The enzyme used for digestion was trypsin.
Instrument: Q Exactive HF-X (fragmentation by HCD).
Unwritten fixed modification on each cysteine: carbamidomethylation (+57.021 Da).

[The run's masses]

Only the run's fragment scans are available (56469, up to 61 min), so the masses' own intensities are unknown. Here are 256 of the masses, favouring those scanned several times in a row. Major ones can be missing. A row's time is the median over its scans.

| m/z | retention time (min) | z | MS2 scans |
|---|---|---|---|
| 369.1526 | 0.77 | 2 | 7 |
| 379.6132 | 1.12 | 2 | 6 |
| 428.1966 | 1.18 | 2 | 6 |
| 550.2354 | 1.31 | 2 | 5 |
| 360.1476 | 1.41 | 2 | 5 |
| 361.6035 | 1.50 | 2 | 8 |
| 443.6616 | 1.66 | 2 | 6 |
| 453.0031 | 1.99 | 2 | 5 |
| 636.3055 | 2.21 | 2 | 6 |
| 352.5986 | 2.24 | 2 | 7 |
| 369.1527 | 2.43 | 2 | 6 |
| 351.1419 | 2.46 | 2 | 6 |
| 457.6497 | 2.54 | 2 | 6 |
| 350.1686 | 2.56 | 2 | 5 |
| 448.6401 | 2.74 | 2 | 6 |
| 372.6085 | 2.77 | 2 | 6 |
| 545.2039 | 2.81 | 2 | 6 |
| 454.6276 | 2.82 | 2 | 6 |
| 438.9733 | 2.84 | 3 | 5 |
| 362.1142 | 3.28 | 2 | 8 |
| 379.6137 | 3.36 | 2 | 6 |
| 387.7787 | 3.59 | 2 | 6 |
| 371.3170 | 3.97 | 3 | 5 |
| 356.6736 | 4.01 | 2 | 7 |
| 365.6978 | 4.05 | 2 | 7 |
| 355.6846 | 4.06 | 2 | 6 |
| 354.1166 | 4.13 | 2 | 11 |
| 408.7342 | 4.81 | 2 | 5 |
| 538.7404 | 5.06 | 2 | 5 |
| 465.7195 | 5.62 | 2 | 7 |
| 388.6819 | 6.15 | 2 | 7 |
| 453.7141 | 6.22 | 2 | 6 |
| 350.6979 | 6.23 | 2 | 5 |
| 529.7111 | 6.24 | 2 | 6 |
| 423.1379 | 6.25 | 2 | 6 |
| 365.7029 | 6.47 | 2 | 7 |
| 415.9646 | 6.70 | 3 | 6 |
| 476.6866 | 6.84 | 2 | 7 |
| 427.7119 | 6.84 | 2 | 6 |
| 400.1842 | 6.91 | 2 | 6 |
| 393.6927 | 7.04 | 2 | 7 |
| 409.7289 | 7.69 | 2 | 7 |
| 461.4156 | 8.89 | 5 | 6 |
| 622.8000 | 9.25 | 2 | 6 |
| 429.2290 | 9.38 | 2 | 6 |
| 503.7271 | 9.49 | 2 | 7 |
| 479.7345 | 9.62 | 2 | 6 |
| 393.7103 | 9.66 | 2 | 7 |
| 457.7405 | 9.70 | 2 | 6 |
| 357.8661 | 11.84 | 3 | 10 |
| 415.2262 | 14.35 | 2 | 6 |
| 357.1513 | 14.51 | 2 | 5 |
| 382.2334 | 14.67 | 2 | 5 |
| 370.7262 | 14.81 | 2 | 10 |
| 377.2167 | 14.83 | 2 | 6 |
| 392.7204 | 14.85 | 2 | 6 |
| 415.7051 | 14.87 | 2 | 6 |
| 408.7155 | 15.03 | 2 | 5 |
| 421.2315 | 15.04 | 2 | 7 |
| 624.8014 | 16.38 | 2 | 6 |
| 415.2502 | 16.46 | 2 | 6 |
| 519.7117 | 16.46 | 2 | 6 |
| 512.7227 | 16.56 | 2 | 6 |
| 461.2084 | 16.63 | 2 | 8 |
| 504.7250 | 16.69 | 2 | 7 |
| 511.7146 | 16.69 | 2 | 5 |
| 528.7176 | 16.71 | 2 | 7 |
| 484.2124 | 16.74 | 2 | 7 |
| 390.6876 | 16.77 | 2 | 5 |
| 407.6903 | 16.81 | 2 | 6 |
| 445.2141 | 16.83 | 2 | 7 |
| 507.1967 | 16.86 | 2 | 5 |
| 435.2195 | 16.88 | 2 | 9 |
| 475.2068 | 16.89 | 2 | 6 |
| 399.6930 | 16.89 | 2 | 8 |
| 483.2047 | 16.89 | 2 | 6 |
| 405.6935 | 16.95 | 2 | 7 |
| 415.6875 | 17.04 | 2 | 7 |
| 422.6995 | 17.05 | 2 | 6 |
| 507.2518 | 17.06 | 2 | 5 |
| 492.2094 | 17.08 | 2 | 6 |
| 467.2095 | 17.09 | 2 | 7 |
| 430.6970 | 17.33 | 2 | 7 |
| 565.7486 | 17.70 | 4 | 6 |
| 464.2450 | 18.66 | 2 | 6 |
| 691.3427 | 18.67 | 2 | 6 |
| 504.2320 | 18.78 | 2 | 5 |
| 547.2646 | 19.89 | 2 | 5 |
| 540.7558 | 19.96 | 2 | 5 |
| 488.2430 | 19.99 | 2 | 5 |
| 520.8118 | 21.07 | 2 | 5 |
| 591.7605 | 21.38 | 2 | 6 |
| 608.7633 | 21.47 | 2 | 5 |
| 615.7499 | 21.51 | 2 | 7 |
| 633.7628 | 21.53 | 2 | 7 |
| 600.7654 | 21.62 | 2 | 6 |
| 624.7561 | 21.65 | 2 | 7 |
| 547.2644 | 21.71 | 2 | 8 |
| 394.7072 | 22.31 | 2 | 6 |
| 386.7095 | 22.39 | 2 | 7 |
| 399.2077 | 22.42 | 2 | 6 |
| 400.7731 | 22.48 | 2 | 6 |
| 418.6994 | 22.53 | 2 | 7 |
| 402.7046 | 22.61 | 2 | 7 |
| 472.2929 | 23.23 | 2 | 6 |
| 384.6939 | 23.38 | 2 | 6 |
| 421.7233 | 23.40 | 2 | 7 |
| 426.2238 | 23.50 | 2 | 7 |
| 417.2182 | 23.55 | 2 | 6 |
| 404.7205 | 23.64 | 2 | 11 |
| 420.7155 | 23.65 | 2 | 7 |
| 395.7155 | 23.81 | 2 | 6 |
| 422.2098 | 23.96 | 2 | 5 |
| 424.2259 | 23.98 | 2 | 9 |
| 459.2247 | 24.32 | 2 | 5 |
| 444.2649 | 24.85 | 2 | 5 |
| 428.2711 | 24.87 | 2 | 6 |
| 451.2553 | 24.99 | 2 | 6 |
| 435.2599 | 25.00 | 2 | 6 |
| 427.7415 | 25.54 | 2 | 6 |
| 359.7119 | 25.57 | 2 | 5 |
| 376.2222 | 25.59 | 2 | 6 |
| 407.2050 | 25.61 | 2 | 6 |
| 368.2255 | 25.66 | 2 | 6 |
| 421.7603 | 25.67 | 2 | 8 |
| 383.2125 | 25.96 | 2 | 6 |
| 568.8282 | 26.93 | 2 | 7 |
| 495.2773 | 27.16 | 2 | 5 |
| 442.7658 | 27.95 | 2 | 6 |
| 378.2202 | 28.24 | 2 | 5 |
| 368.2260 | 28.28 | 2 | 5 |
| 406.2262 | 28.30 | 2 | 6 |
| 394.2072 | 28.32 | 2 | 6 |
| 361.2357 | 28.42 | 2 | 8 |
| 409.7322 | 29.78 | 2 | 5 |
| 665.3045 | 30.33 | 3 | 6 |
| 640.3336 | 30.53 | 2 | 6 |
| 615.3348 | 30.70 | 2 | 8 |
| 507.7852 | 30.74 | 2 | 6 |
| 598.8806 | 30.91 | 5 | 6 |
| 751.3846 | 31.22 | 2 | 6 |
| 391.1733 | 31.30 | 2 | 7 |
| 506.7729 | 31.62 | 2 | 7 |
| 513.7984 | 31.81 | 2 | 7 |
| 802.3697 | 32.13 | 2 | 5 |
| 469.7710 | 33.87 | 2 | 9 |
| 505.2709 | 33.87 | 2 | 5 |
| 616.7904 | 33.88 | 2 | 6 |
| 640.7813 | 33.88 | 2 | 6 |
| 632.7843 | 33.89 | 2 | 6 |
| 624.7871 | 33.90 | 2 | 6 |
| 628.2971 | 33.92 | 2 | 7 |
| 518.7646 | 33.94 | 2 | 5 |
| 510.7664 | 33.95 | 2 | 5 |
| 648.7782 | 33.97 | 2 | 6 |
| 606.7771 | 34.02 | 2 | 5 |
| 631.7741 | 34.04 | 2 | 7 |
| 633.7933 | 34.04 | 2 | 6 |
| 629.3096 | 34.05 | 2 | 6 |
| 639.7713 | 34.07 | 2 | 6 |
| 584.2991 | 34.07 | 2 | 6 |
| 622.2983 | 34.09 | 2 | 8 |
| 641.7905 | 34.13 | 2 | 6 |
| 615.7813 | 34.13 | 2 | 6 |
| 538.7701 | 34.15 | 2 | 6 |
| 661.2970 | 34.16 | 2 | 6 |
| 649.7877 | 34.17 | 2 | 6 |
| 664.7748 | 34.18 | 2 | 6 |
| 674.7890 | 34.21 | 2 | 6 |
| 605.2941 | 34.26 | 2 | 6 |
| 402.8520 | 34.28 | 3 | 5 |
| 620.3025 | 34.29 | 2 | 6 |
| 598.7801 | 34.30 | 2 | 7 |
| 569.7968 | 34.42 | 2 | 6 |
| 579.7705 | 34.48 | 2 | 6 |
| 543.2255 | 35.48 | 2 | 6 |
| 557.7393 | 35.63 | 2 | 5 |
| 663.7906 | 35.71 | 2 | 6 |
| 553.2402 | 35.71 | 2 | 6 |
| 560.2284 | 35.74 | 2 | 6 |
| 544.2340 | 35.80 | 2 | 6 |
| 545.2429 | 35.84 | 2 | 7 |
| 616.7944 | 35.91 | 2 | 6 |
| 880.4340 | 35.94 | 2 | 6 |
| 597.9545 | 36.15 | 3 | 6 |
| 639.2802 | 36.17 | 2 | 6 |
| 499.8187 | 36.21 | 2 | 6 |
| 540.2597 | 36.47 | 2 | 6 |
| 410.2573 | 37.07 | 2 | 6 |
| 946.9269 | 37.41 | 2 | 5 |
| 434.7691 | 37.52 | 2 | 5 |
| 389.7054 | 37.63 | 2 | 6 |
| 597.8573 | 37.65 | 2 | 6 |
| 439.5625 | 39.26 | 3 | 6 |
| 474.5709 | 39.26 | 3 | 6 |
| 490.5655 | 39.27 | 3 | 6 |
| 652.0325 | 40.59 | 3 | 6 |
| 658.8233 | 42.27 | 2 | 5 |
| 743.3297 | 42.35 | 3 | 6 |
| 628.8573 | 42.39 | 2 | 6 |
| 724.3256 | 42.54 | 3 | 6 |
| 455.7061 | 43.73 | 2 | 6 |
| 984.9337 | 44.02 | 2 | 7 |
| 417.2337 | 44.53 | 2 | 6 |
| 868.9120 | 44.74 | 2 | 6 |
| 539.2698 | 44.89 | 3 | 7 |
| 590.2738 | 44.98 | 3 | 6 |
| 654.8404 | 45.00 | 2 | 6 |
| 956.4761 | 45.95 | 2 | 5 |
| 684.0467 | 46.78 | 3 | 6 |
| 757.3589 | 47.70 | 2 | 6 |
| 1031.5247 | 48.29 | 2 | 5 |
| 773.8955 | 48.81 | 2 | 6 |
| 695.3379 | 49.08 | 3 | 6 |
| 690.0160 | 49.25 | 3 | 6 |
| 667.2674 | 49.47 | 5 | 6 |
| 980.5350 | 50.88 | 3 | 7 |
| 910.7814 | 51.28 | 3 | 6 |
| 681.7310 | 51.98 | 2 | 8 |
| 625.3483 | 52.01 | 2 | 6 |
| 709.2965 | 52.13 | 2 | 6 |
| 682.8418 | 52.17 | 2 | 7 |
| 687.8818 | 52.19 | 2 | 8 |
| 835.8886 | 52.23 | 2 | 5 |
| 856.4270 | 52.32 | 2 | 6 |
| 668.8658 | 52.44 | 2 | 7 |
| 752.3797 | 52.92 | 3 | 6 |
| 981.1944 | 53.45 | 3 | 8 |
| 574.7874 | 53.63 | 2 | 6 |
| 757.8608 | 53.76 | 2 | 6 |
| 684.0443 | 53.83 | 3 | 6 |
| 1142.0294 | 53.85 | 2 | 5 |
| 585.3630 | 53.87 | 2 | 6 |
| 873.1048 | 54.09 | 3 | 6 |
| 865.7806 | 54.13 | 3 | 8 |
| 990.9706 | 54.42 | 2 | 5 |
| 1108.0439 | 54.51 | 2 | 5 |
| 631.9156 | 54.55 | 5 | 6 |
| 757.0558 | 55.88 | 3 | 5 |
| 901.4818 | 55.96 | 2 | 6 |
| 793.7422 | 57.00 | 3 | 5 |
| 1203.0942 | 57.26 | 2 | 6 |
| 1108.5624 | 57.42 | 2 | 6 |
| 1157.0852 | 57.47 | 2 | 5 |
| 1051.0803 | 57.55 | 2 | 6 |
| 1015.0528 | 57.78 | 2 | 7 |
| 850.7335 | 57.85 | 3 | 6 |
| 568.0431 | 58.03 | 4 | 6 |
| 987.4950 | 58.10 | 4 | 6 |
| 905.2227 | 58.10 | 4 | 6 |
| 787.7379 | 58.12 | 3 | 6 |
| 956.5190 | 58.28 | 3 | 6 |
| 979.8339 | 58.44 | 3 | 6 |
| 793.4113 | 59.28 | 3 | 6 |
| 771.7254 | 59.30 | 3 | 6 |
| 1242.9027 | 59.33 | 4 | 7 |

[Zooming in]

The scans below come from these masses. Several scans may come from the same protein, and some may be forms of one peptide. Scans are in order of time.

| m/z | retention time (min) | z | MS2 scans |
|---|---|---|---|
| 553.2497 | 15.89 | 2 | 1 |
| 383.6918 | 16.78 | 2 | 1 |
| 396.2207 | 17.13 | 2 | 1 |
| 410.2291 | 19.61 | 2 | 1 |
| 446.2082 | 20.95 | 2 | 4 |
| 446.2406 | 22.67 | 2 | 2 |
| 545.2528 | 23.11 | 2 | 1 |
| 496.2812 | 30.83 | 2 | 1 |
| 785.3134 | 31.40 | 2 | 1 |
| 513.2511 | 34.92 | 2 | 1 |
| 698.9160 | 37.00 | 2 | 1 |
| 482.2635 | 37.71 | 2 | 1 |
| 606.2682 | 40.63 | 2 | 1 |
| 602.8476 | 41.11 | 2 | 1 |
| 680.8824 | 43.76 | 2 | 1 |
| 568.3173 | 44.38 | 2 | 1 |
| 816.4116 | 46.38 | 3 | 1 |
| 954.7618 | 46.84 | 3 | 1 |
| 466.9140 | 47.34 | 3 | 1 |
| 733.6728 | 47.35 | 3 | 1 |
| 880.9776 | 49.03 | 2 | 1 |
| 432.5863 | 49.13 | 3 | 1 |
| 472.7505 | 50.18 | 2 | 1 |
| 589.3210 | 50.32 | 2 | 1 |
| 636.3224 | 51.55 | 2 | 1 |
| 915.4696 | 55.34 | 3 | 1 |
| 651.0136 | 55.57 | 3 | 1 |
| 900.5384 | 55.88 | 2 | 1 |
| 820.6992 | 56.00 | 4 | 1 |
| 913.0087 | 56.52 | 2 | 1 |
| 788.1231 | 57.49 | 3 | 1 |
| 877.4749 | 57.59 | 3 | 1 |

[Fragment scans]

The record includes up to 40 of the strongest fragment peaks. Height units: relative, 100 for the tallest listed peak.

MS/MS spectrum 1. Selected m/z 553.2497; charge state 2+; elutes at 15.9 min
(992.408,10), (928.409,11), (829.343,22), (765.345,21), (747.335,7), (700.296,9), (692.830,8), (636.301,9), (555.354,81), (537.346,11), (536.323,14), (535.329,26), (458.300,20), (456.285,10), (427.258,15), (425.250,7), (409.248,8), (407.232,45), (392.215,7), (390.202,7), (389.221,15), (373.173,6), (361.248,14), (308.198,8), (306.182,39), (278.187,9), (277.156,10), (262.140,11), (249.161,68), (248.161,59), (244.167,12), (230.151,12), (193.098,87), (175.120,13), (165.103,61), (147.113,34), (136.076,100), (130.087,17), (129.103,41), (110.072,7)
Best hit: LYEM[Oxidation]YQDK (near certain, 99%)
Peak identities:
147.113,y1
262.140,y2
390.202,y3
700.296,y5
829.343,y6
992.408,y7
277.156,b2
129.103,y1-H2O
130.087,y1-NH3
373.173,y3-NH3
636.301,y5-CH4SO
765.345,y6-CH4SO
928.409,y7-CH4SO
249.161,a2
136.076,imm(Y)

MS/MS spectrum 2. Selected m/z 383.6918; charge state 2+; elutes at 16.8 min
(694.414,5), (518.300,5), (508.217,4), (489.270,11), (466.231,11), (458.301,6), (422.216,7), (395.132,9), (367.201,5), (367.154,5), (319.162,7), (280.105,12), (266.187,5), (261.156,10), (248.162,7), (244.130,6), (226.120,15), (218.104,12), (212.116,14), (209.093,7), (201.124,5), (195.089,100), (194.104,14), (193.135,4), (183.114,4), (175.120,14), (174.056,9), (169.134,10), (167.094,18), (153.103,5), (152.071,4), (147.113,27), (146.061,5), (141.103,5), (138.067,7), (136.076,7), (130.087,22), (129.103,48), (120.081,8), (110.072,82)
Best hit: NSVFGDK (very likely, 90%)
Peak identities:
147.113,y1
319.162,y3
466.231,y4
129.103,y1-H2O
130.087,y1-NH3
244.130,y2-H2O
120.081,imm(F)

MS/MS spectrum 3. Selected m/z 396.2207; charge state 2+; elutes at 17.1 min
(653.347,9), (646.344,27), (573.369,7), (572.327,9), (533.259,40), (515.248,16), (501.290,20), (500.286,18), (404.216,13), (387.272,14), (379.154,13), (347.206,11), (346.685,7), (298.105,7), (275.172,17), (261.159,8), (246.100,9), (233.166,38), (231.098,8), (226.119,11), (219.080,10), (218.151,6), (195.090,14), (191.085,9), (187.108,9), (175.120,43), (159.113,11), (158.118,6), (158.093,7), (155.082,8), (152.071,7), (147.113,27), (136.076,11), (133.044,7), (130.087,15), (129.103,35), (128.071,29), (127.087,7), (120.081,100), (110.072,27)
Best hit: VPYEVGK (toss-up, 60%)
Peak identities:
147.113,y1
346.685,y6++
129.103,y1-H2O
130.087,y1-NH3
187.108,y2-NH3
136.076,imm(Y)

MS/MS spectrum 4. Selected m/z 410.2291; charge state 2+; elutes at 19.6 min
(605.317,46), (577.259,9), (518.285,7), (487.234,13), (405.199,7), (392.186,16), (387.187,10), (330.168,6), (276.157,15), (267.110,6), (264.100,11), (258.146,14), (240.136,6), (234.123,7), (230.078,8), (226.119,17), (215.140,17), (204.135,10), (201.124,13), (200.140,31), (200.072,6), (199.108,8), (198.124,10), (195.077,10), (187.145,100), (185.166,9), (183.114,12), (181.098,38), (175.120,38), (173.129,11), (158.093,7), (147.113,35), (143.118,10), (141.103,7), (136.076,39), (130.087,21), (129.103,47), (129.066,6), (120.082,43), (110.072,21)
Best hit: TLSLEEK (near certain, 99%)
Peak identities:
147.113,y1
276.157,y2
405.199,y3
518.285,y4
605.317,y5
215.140,b2
129.103,y1-H2O
130.087,y1-NH3
258.146,y2-H2O
387.187,y3-H2O
187.145,a2
330.168,internal SLE

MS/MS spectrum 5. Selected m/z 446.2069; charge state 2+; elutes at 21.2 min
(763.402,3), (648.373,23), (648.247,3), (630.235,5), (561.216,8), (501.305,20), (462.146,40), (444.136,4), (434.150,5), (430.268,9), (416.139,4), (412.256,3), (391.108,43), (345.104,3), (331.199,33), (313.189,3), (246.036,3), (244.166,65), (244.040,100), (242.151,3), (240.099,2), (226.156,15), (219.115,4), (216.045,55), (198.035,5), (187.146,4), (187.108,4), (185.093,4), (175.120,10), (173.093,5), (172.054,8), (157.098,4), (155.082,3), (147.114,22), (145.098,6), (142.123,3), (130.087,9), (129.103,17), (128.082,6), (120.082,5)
Best hit: VDCWSPK (toss-up, 50%)
Peak identities:
147.114,y1
244.166,y2
331.199,y3
561.216,b4
648.247,b5
129.103,y1-H2O
130.087,y1-NH3
226.156,y2-H2O
313.189,y3-H2O
630.235,b5-H2O
187.108,a2
416.139,internal CWS-H2O
434.150,internal CWS
462.146,internal DCW

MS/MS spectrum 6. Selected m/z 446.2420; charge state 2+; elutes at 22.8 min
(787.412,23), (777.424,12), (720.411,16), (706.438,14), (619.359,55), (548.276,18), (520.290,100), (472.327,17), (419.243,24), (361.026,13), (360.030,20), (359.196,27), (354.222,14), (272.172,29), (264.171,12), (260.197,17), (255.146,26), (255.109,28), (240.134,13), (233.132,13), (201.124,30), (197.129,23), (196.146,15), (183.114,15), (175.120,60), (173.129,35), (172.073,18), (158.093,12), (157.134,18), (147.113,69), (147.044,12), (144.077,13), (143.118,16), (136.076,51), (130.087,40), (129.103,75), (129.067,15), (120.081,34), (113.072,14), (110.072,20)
Best hit: NGTVTFPR (near certain, 99%)
Peak identities:
175.120,y1
272.172,y2
419.243,y3
520.290,y4
619.359,y5
720.411,y6
777.424,y7
172.073,b2
158.093,y1-NH3
255.146,y2-NH3
255.109,b3-H2O
144.077,a2
359.196,internal GTVT
120.081,imm(F)

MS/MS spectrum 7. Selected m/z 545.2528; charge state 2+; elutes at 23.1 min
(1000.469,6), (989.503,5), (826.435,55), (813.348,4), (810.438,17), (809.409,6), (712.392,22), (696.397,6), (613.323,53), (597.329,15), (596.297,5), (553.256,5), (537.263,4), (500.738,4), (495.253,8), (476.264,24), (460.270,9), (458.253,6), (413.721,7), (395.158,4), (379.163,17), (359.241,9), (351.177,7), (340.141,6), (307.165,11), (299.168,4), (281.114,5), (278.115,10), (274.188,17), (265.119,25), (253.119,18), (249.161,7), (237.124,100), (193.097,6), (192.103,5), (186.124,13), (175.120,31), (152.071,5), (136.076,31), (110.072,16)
Best hit: LYEMYQDK (very likely, 90%)
Peak identities:
553.256,y4
813.348,y6
249.161,a2
136.076,imm(Y)

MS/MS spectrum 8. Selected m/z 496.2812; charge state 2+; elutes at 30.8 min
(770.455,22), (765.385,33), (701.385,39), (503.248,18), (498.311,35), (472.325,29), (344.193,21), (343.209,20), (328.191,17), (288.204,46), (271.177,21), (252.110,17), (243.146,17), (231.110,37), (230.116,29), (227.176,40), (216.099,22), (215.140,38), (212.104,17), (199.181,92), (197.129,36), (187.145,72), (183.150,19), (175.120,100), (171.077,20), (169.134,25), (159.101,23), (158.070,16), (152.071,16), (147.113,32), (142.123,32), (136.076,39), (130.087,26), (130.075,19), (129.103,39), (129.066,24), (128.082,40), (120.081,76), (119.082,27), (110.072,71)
Best hit: IIVVTDGM[Oxidation]K (very likely, 90%)
Peak identities:
147.113,y1
765.385,y7
227.176,b2
129.103,y1-H2O
130.087,y1-NH3
503.248,y5-CH4SO
701.385,y7-CH4SO
199.181,a2

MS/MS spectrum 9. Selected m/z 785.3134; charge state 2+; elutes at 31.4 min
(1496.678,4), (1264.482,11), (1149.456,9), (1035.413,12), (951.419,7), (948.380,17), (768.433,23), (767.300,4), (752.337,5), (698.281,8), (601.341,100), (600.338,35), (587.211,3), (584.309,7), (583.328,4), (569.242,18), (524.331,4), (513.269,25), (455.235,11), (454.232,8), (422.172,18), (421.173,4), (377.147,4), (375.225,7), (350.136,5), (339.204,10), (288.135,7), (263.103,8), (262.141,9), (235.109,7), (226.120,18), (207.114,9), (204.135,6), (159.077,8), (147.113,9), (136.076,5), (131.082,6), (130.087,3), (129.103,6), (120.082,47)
Best hit: ASFDNSYSEFCDK (near certain, 99%)
Peak identities:
147.113,y1
262.141,y2
422.172,y3
569.242,y4
698.281,y5
948.380,y7
1035.413,y8
1149.456,y9
1264.482,y10
159.077,b2
421.173,b4
129.103,y1-H2O
130.087,y1-NH3
288.135,b3-H2O
767.300,b7-H2O
131.082,a2
350.136,internal SFD
377.147,internal FDN
120.082,imm(F)
136.076,imm(Y)

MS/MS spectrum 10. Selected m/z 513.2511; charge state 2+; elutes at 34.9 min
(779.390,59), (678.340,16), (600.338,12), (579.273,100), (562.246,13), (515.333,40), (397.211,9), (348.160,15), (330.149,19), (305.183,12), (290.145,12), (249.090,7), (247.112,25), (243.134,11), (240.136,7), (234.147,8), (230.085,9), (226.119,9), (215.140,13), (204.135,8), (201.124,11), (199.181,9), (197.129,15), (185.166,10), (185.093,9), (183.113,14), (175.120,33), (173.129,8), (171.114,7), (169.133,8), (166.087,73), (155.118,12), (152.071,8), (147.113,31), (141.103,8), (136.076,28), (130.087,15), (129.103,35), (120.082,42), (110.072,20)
Best hit: VM[Oxidation]TVPFCR (near certain, 99%)
Peak identities:
175.120,y1
579.273,y4
678.340,y5
779.390,y6
247.112,b2
348.160,b3
562.246,y4-NH3
183.113,b2-CH4SO
330.149,b3-H2O
169.133,internal VP-CO
173.129,internal TV-CO
197.129,internal VP
201.124,internal TV
249.090,internal M[Oxidation]T
120.082,imm(F)

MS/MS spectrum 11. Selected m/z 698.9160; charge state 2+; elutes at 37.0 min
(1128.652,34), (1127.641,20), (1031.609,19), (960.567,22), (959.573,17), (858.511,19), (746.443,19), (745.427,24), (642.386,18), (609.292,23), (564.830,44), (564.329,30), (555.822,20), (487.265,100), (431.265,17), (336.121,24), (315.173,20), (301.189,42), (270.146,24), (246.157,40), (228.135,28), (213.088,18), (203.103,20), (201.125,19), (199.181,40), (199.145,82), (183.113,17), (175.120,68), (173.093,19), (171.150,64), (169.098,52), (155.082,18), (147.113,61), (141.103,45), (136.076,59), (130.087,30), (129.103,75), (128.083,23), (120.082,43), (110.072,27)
Best hit: VVAPATLNTVAAAAK (very likely, 90%)
Peak identities:
147.113,y1
431.265,y5
745.427,y8
858.511,y9
1127.641,y12
564.329,y12++
199.145,b2
129.103,y1-H2O
130.087,y1-NH3
201.125,y2-NH3
555.822,y12-NH3++
171.150,a2
270.146,internal PAT

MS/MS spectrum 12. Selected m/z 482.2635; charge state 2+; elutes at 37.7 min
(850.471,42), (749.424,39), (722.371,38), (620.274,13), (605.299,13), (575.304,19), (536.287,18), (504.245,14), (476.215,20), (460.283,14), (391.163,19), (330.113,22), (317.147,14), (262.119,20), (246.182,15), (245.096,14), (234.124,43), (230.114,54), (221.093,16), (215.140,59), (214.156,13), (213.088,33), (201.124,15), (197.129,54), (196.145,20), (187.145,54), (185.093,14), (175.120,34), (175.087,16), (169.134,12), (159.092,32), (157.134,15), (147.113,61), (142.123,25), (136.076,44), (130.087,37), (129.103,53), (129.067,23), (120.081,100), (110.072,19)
Best hit: QIFDALEK (near certain, 99%)
Peak identities:
147.113,y1
460.283,y4
575.304,y5
722.371,y6
504.245,b4
129.103,y1-H2O
130.087,y1-NH3
214.156,a2
120.081,imm(F)

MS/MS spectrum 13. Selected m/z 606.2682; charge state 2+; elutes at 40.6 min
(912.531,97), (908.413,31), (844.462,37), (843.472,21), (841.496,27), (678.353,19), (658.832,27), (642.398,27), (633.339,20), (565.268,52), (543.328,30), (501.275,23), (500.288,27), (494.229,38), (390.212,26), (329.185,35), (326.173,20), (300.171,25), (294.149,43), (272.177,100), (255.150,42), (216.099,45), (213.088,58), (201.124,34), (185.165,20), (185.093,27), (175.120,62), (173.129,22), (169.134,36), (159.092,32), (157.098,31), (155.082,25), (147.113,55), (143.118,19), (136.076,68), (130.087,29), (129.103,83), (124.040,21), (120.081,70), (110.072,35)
Best hit: VGM[Oxidation]DDLAAEM[Oxidation]K (near certain, 99%)
Peak identities:
147.113,y1
294.149,y2
494.229,y4
565.268,y5
678.353,y6
908.413,y8
157.098,b2
130.087,y1-NH3
129.103,a2

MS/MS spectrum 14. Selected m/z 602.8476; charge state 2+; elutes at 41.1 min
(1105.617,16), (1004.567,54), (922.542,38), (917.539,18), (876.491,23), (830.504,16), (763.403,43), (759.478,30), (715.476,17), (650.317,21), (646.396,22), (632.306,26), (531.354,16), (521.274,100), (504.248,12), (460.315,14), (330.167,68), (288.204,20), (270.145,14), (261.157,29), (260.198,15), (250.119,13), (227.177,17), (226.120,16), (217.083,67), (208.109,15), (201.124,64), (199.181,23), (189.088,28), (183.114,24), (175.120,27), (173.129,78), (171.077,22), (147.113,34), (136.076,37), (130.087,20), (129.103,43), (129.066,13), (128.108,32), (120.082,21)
Best hit: VTSSDLAASIIK (near certain, 99%)
Peak identities:
147.113,y1
260.198,y2
460.315,y4
531.354,y5
715.476,y7
830.504,y8
917.539,y9
1004.567,y10
1105.617,y11
201.124,b2
129.103,y1-H2O
130.087,y1-NH3
183.114,b2-H2O
270.145,b3-H2O
173.129,a2
Looks chimeric with: TDLLLEPYNK [z=2] - b2 217.083, y2 261.157, b3 330.167, y4 521.274, y5 650.317, y6 763.403, y7 876.491

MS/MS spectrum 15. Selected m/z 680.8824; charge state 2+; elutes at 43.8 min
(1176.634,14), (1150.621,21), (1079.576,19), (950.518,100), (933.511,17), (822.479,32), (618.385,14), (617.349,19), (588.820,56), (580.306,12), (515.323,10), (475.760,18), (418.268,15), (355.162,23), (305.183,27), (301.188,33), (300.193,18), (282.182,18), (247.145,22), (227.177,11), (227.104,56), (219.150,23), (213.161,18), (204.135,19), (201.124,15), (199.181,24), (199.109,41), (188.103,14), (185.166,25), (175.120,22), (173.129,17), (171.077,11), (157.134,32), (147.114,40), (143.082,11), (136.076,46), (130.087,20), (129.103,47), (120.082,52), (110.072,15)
Best hit: ALPEQGFTVLSAK (near certain, 99%)
Peak identities:
147.114,y1
305.183,y3
418.268,y4
618.385,y6
822.479,y8
1079.576,y10
1176.634,y11
588.820,y11++
282.182,b3
129.103,y1-H2O
130.087,y1-NH3
201.124,y2-NH3
933.511,y9-NH3
580.306,y11-NH3++
157.134,a2
185.166,internal VL-CO
199.109,internal PE-CO
213.161,internal VL
227.104,internal PE
300.193,internal VLS
355.162,internal PEQ
120.082,imm(F)

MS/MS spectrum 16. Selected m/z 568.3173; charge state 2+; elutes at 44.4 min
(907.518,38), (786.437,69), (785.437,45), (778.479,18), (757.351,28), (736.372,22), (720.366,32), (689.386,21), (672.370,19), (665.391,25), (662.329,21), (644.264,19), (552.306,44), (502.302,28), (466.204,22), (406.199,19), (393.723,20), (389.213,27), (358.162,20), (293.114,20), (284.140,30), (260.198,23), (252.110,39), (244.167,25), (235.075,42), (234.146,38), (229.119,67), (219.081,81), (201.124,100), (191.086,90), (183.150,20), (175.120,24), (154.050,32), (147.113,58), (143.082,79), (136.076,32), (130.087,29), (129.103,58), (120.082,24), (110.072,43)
Best hit: VEELIYELK (very likely, 95%)
Peak identities:
147.113,y1
260.198,y2
552.306,y4
665.391,y5
778.479,y6
907.518,y7
229.119,b2
358.162,b3
129.103,y1-H2O
130.087,y1-NH3
201.124,a2
406.199,internal IYE
136.076,imm(Y)

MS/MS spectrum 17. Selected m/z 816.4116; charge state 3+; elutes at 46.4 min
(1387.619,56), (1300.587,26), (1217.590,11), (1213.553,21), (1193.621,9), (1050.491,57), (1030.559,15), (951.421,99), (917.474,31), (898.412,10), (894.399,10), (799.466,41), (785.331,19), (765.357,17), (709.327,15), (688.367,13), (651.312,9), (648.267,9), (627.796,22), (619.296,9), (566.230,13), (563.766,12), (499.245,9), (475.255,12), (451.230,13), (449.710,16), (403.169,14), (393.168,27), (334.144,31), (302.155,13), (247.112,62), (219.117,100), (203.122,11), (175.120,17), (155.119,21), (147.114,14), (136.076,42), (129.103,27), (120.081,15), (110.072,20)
Best hit: KEDGSMHIVEQYLTQNVDNVK (very likely, 90%)
Peak identities:
147.114,y1
475.255,y4
688.367,y6
917.474,y8
1030.559,y9
1193.621,y10
648.267,b6
785.331,b7
393.168,b7++
898.412,b8
449.710,b8++
499.245,b9++
563.766,b10++
627.796,b11++
709.327,b12++
129.103,y1-H2O
110.072,imm(H)
136.076,imm(Y)
Looks chimeric with: M[Oxidation]VSSYVGENAEFER [z=2] - y1 175.120, b2 247.112, b3 334.144, y3 451.230, y5 651.312, y6 765.357, y7 894.399, y8 951.421, y9 1050.491, y10 1213.553, y11 1300.587, y12 1387.619

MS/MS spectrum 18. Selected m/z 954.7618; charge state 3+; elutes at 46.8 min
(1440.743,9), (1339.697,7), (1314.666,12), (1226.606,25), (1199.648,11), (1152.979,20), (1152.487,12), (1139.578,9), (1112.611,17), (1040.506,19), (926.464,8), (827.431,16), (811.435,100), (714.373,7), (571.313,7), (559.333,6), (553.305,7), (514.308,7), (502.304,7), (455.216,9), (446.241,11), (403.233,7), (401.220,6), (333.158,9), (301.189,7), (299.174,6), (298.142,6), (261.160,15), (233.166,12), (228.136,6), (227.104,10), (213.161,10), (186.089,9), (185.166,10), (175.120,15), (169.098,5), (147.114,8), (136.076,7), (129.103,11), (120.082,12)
Best hit: LFANLPAESYNSCVNDHTDMCLYK (toss-up, 60%)
Peak identities:
147.114,y1
1152.487,y19++
261.160,b2
446.241,b4
559.333,b5
129.103,y1-H2O
926.464,b9-NH3
233.166,a2
120.082,imm(F)
136.076,imm(Y)
1152.979,y19++ M+1
Looks chimeric with: VLAGETLSVNDPPDVLDR [z=2] - y1 175.120, b2 213.161, y3 403.233, y4 502.304, b6 571.313, y7 811.435, y9 1040.506, y10 1139.578, y11 1226.606, y12 1339.697, y13 1440.743

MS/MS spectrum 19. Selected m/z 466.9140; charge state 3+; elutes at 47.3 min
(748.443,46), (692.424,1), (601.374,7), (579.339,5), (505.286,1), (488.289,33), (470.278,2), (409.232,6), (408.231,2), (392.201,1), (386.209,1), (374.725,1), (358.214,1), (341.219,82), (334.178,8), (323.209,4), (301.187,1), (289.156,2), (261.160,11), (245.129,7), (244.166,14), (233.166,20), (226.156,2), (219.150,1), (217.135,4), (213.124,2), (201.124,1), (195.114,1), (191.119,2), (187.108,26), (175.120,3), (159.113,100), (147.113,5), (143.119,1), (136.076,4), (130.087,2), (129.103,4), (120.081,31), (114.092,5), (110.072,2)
Best hit: FADMELIGIPHR (very likely, 90%)
Peak identities:
175.120,y1
409.232,y3
579.339,y5
692.424,y6
392.201,y3-NH3
505.286,y4-NH3
191.119,a2
110.072,imm(H)
120.081,imm(F)

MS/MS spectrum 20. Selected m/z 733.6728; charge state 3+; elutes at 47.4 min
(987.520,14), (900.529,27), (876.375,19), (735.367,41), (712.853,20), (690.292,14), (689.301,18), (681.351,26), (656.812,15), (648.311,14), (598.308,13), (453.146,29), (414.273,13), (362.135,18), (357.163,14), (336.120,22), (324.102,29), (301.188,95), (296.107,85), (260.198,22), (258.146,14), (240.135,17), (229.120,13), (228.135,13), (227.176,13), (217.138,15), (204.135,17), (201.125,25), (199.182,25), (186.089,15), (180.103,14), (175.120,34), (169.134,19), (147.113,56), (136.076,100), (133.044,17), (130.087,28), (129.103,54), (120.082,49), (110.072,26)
Best hit: CYEFTSVQECVEHAAQLK (very likely, 90%)
Peak identities:
147.113,y1
260.198,y2
324.102,b2
453.146,b3
129.103,y1-H2O
130.087,y1-NH3
648.311,y11-NH3++
133.044,a1
296.107,a2
201.125,internal VE-CO
228.135,internal VQ
229.120,internal VE
110.072,imm(H)
120.082,imm(F)
136.076,imm(Y)

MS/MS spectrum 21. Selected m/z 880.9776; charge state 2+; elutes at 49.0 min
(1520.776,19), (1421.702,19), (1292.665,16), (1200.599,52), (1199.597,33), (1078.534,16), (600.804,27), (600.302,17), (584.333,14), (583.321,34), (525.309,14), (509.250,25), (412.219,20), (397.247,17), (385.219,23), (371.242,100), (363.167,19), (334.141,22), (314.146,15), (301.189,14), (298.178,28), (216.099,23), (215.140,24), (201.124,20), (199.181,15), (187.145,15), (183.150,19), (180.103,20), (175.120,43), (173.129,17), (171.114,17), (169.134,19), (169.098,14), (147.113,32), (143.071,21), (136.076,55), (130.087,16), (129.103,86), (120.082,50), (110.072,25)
Best hit: no peptide assigned

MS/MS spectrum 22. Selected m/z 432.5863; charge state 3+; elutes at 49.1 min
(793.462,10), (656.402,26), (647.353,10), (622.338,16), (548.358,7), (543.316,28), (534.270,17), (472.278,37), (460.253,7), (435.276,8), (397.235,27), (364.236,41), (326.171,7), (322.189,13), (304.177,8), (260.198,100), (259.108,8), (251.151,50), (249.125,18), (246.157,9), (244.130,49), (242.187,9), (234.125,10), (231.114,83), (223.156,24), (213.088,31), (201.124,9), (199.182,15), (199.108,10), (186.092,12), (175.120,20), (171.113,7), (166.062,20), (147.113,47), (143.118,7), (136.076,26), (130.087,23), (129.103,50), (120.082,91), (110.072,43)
Best hit: EFLIHIAPDLK (near certain, 99%)
Peak identities:
147.113,y1
260.198,y2
472.278,y4
543.316,y5
656.402,y6
793.462,y7
397.235,y7++
129.103,y1-H2O
130.087,y1-NH3
242.187,y2-H2O
259.108,b2-H2O
622.338,b5-H2O
249.125,a2
213.088,internal PD
223.156,internal IH-CO
251.151,internal IH
322.189,internal HIA
326.171,internal PDL
364.236,internal LIH
435.276,internal IHIA
110.072,imm(H)
120.082,imm(F)

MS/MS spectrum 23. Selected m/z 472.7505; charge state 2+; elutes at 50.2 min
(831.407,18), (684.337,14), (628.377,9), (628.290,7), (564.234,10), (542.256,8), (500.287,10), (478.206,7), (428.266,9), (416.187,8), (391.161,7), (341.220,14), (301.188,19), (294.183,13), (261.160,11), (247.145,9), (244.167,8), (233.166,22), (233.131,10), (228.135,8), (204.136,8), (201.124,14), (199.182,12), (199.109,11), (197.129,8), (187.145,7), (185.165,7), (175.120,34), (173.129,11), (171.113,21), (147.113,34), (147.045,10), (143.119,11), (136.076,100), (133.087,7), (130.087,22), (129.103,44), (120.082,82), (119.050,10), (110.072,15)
Best hit: IFENFFK (very likely, 90%)
Peak identities:
147.113,y1
294.183,y2
684.337,y5
831.407,y6
261.160,b2
129.103,y1-H2O
130.087,y1-NH3
233.166,a2
391.161,internal FEN
120.082,imm(F)

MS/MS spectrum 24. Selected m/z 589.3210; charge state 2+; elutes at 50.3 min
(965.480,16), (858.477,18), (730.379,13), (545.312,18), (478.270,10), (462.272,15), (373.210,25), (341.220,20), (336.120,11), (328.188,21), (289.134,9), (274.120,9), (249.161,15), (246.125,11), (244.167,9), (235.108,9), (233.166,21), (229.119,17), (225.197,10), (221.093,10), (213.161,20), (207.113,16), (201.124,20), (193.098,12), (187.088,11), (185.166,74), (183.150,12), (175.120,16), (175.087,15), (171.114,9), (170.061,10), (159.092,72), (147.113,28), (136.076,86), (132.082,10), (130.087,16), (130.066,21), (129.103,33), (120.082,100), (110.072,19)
Best hit: VIDLVCP[Oxidation]FAK (long shot, 35%)
Peak identities:
147.113,y1
478.270,y4
965.480,y8
213.161,b2
328.188,b3
129.103,y1-H2O
130.087,y1-NH3
201.124,y2-NH3
185.166,a2
120.082,imm(F)

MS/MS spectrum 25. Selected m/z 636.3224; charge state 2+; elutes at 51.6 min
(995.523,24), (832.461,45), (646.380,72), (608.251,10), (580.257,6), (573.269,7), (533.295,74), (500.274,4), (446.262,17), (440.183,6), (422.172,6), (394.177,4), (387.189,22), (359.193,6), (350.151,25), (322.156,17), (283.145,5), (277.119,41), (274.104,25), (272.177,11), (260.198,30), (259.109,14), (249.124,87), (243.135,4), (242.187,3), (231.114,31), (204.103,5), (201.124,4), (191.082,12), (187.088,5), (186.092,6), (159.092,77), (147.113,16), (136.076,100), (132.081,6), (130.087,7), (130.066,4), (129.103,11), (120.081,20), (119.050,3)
Best hit: EFYWISGEIK (near certain, 99%)
Peak identities:
147.113,y1
260.198,y2
446.262,y4
533.295,y5
646.380,y6
832.461,y7
995.523,y8
277.119,b2
440.183,b3
129.103,y1-H2O
130.087,y1-NH3
242.187,y2-H2O
259.109,b2-H2O
422.172,b3-H2O
608.251,b4-H2O
249.124,a2
201.124,internal IS
243.135,internal EI
274.104,internal SGE
322.156,internal YW-CO
350.151,internal YW
387.189,internal ISGE
120.081,imm(F)
136.076,imm(Y)
159.092,imm(W)

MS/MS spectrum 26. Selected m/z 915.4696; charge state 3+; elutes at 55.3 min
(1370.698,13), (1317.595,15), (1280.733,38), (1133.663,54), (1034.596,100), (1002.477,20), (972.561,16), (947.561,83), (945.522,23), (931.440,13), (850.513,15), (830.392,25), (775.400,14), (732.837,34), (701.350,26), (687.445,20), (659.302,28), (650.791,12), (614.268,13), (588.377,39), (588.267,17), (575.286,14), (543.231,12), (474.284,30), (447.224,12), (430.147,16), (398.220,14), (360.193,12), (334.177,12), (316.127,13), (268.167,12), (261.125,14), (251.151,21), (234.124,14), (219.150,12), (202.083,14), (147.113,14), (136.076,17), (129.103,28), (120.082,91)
Best hit: KESNEIETASNNFFVSPYVSQILK (near certain, 99%)
Peak identities:
147.113,y1
588.377,y5
687.445,y6
850.513,y7
947.561,y8
474.284,y8++
1034.596,y9
1133.663,y10
1280.733,y11
588.267,b5
701.350,b6
830.392,b7
931.440,b8
1002.477,b9
1317.595,b12
659.302,b12++
732.837,b13++
129.103,y1-H2O
650.791,b12-NH3++
202.083,internal SN
261.125,internal PY
316.127,internal SNN
334.177,internal FVS
360.193,internal PYV
447.224,internal VSPY
575.286,internal PYVSQ
120.082,imm(F)
136.076,imm(Y)

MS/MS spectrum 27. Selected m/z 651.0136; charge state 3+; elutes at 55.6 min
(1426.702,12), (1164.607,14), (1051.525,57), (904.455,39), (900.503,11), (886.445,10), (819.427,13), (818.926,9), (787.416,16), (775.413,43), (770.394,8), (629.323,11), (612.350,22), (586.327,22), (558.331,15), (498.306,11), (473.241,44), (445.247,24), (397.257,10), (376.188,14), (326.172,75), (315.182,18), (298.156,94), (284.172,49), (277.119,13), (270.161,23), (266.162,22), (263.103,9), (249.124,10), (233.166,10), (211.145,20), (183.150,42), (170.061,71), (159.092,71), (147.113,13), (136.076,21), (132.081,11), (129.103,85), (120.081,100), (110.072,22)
Best hit: WKPLDFLFEYNTLHK (near certain, 99%)
Peak identities:
147.113,y1
284.172,y2
397.257,y3
498.306,y4
612.350,y5
775.413,y6
904.455,y7
1051.525,y8
1164.607,y9
1426.702,y11
770.394,y12++
818.926,y13++
315.182,b2
787.416,b6
900.503,b7
129.103,y1-H2O
266.162,y2-H2O
886.445,y7-H2O
298.156,b2-NH3
183.150,internal PL-CO
211.145,internal PL
249.124,internal FE-CO
263.103,internal DF
277.119,internal FE
326.172,internal PLD
376.188,internal LDF
473.241,internal PLDF
586.327,internal PLDFL
110.072,imm(H)
120.081,imm(F)
136.076,imm(Y)
159.092,imm(W)
819.427,y13++ M+1

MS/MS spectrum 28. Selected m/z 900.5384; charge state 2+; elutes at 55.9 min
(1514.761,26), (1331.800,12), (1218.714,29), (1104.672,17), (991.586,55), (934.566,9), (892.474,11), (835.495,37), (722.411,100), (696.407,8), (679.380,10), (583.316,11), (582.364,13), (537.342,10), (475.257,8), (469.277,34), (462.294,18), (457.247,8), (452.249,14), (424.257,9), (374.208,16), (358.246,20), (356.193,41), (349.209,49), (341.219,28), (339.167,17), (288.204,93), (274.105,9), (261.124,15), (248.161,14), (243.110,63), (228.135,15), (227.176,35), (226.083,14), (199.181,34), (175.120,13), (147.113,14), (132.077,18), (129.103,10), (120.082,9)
Best hit: LLNQLNLGVLPYITTK (near certain, 99%)
Peak identities:
147.113,y1
248.161,y2
349.209,y3
462.294,y4
722.411,y6
835.495,y7
934.566,y8
991.586,y9
1104.672,y10
1218.714,y11
1331.800,y12
227.176,b2
341.219,b3
469.277,b4
582.364,b5
696.407,b6
129.103,y1-H2O
452.249,b4-NH3
679.380,b6-NH3
199.181,a2
228.135,internal LN
243.110,internal NQ
261.124,internal PY
356.193,internal LNQ
374.208,internal LPY
475.257,internal PYIT

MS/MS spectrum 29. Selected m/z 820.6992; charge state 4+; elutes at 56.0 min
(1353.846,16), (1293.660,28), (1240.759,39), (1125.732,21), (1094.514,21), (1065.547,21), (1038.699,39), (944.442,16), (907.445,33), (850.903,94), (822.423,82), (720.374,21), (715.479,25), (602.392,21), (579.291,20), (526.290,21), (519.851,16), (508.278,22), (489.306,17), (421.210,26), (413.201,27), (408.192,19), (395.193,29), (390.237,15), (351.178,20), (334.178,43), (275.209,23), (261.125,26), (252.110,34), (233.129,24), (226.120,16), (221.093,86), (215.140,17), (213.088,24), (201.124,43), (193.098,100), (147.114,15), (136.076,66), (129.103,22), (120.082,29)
Best hit: GYLSPYFVNKPETMVAELDSPLILLVDKK (very likely, 90%)
Peak identities:
147.114,y1
275.209,y2
390.237,y3
489.306,y4
602.392,y5
715.479,y6
1038.699,y9
519.851,y9++
1125.732,y10
1240.759,y11
1353.846,y12
221.093,b2
334.178,b3
421.210,b4
129.103,y1-H2O
193.098,a2
201.124,internal LS
233.129,internal PY-CO
261.125,internal PY
408.192,internal PYF
120.082,imm(F)
136.076,imm(Y)

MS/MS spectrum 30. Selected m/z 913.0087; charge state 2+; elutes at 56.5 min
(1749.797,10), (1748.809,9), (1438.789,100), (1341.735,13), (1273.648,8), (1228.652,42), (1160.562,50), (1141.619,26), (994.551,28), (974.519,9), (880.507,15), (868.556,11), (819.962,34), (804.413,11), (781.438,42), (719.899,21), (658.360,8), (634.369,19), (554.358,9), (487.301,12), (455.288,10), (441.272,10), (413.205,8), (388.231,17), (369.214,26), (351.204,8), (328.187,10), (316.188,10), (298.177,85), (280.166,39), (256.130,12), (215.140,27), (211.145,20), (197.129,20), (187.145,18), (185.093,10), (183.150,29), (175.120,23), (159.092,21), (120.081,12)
Best hit: ITTAPLSFNVFFVNVR (near certain, 99%)
Peak identities:
175.120,y1
388.231,y3
487.301,y4
634.369,y5
781.438,y6
880.507,y7
994.551,y8
1141.619,y9
1228.652,y10
1341.735,y11
1438.789,y12
719.899,y12++
215.140,b2
316.188,b3
197.129,b2-H2O
298.177,b3-H2O
369.214,b4-H2O
187.145,a2
183.150,internal PL-CO
211.145,internal PL
658.360,internal PLSFNV
120.081,imm(F)

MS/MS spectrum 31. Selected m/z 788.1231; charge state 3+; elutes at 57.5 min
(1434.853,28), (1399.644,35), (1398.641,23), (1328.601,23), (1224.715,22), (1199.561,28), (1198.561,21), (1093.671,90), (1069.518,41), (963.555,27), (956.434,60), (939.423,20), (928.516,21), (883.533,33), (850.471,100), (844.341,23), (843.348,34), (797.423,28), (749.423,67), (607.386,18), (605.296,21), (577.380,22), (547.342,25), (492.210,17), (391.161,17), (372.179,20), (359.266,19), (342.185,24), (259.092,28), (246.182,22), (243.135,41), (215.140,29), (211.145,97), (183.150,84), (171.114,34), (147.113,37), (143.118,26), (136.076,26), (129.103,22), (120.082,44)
Best hit: AVVTQASSAIPIMPLYLSLLFK (very likely, 90%)
Peak identities:
147.113,y1
607.386,y5
883.533,y7
1093.671,y9
547.342,y9++
1224.715,y10
1434.853,y12
171.114,b2
928.516,b10
129.103,y1-H2O
797.423,b9-H2O
143.118,a2
342.185,internal PIM
120.082,imm(F)
136.076,imm(Y)

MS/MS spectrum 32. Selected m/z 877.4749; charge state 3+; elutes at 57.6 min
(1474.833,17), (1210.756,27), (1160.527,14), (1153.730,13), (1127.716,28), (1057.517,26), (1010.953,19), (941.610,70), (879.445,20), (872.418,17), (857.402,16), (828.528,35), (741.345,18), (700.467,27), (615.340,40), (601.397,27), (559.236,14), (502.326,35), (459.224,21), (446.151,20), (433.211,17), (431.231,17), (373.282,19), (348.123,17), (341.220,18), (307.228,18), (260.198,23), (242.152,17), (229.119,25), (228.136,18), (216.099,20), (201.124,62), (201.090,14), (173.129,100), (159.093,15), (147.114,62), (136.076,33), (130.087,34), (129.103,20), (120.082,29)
Best hit: SISQDDILNAVAEM[Oxidation]SVLQVVELIK (near certain, 99%)
Peak identities:
147.114,y1
260.198,y2
373.282,y3
502.326,y4
601.397,y5
700.467,y6
828.528,y7
941.610,y8
1127.716,y10
1474.833,y13
201.124,b2
1057.517,b10
129.103,y1-H2O
130.087,y1-NH3
1210.756,y11-CH4SO
741.345,b7-H2O
173.129,a2
201.090,internal AE
216.099,internal SQ
228.136,internal LN
229.119,internal DI
242.152,internal LQ
341.220,internal ILN
348.123,internal AEM[Oxidation]

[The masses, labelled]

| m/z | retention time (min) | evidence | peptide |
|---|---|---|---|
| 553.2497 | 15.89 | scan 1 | LYEM[Oxidation]YQDK |
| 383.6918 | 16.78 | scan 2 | NSVFGDK |
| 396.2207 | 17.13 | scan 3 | VPYEVGK (uncertain) |
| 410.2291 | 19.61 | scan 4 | TLSLEEK |
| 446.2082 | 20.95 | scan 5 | VDCWSPK (only a guess) |
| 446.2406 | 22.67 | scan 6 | NGTVTFPR |
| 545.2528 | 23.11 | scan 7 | LYEMYQDK |
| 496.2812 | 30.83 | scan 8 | IIVVTDGM[Oxidation]K |
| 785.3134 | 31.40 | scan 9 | ASFDNSYSEFCDK |
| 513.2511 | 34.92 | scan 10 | VM[Oxidation]TVPFCR |
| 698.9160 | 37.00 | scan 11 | VVAPATLNTVAAAAK |
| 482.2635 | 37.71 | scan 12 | QIFDALEK |
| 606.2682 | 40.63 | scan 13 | VGM[Oxidation]DDLAAEM[Oxidation]K |
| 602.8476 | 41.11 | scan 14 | VTSSDLAASIIK |
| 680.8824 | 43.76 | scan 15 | ALPEQGFTVLSAK |
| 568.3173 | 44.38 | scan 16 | VEELIYELK |
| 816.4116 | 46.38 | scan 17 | KEDGSMHIVEQYLTQNVDNVK |
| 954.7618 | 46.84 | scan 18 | LFANLPAESYNSCVNDHTDMCLYK (uncertain) |
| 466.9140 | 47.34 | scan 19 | FADMELIGIPHR |
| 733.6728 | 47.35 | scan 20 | CYEFTSVQECVEHAAQLK |
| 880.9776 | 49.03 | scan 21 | unknown |
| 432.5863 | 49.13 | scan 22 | EFLIHIAPDLK |
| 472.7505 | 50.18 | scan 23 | IFENFFK |
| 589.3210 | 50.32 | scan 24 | VIDLVCP[Oxidation]FAK (only a guess) |
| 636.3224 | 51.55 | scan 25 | EFYWISGEIK |
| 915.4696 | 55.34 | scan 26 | KESNEIETASNNFFVSPYVSQILK |
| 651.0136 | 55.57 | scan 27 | WKPLDFLFEYNTLHK |
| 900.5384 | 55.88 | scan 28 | LLNQLNLGVLPYITTK |
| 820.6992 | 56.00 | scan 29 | GYLSPYFVNKPETMVAELDSPLILLVDKK |
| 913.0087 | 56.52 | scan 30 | ITTAPLSFNVFFVNVR |
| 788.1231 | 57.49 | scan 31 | AVVTQASSAIPIMPLYLSLLFK |
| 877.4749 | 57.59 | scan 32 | SISQDDILNAVAEM[Oxidation]SVLQVVELIK |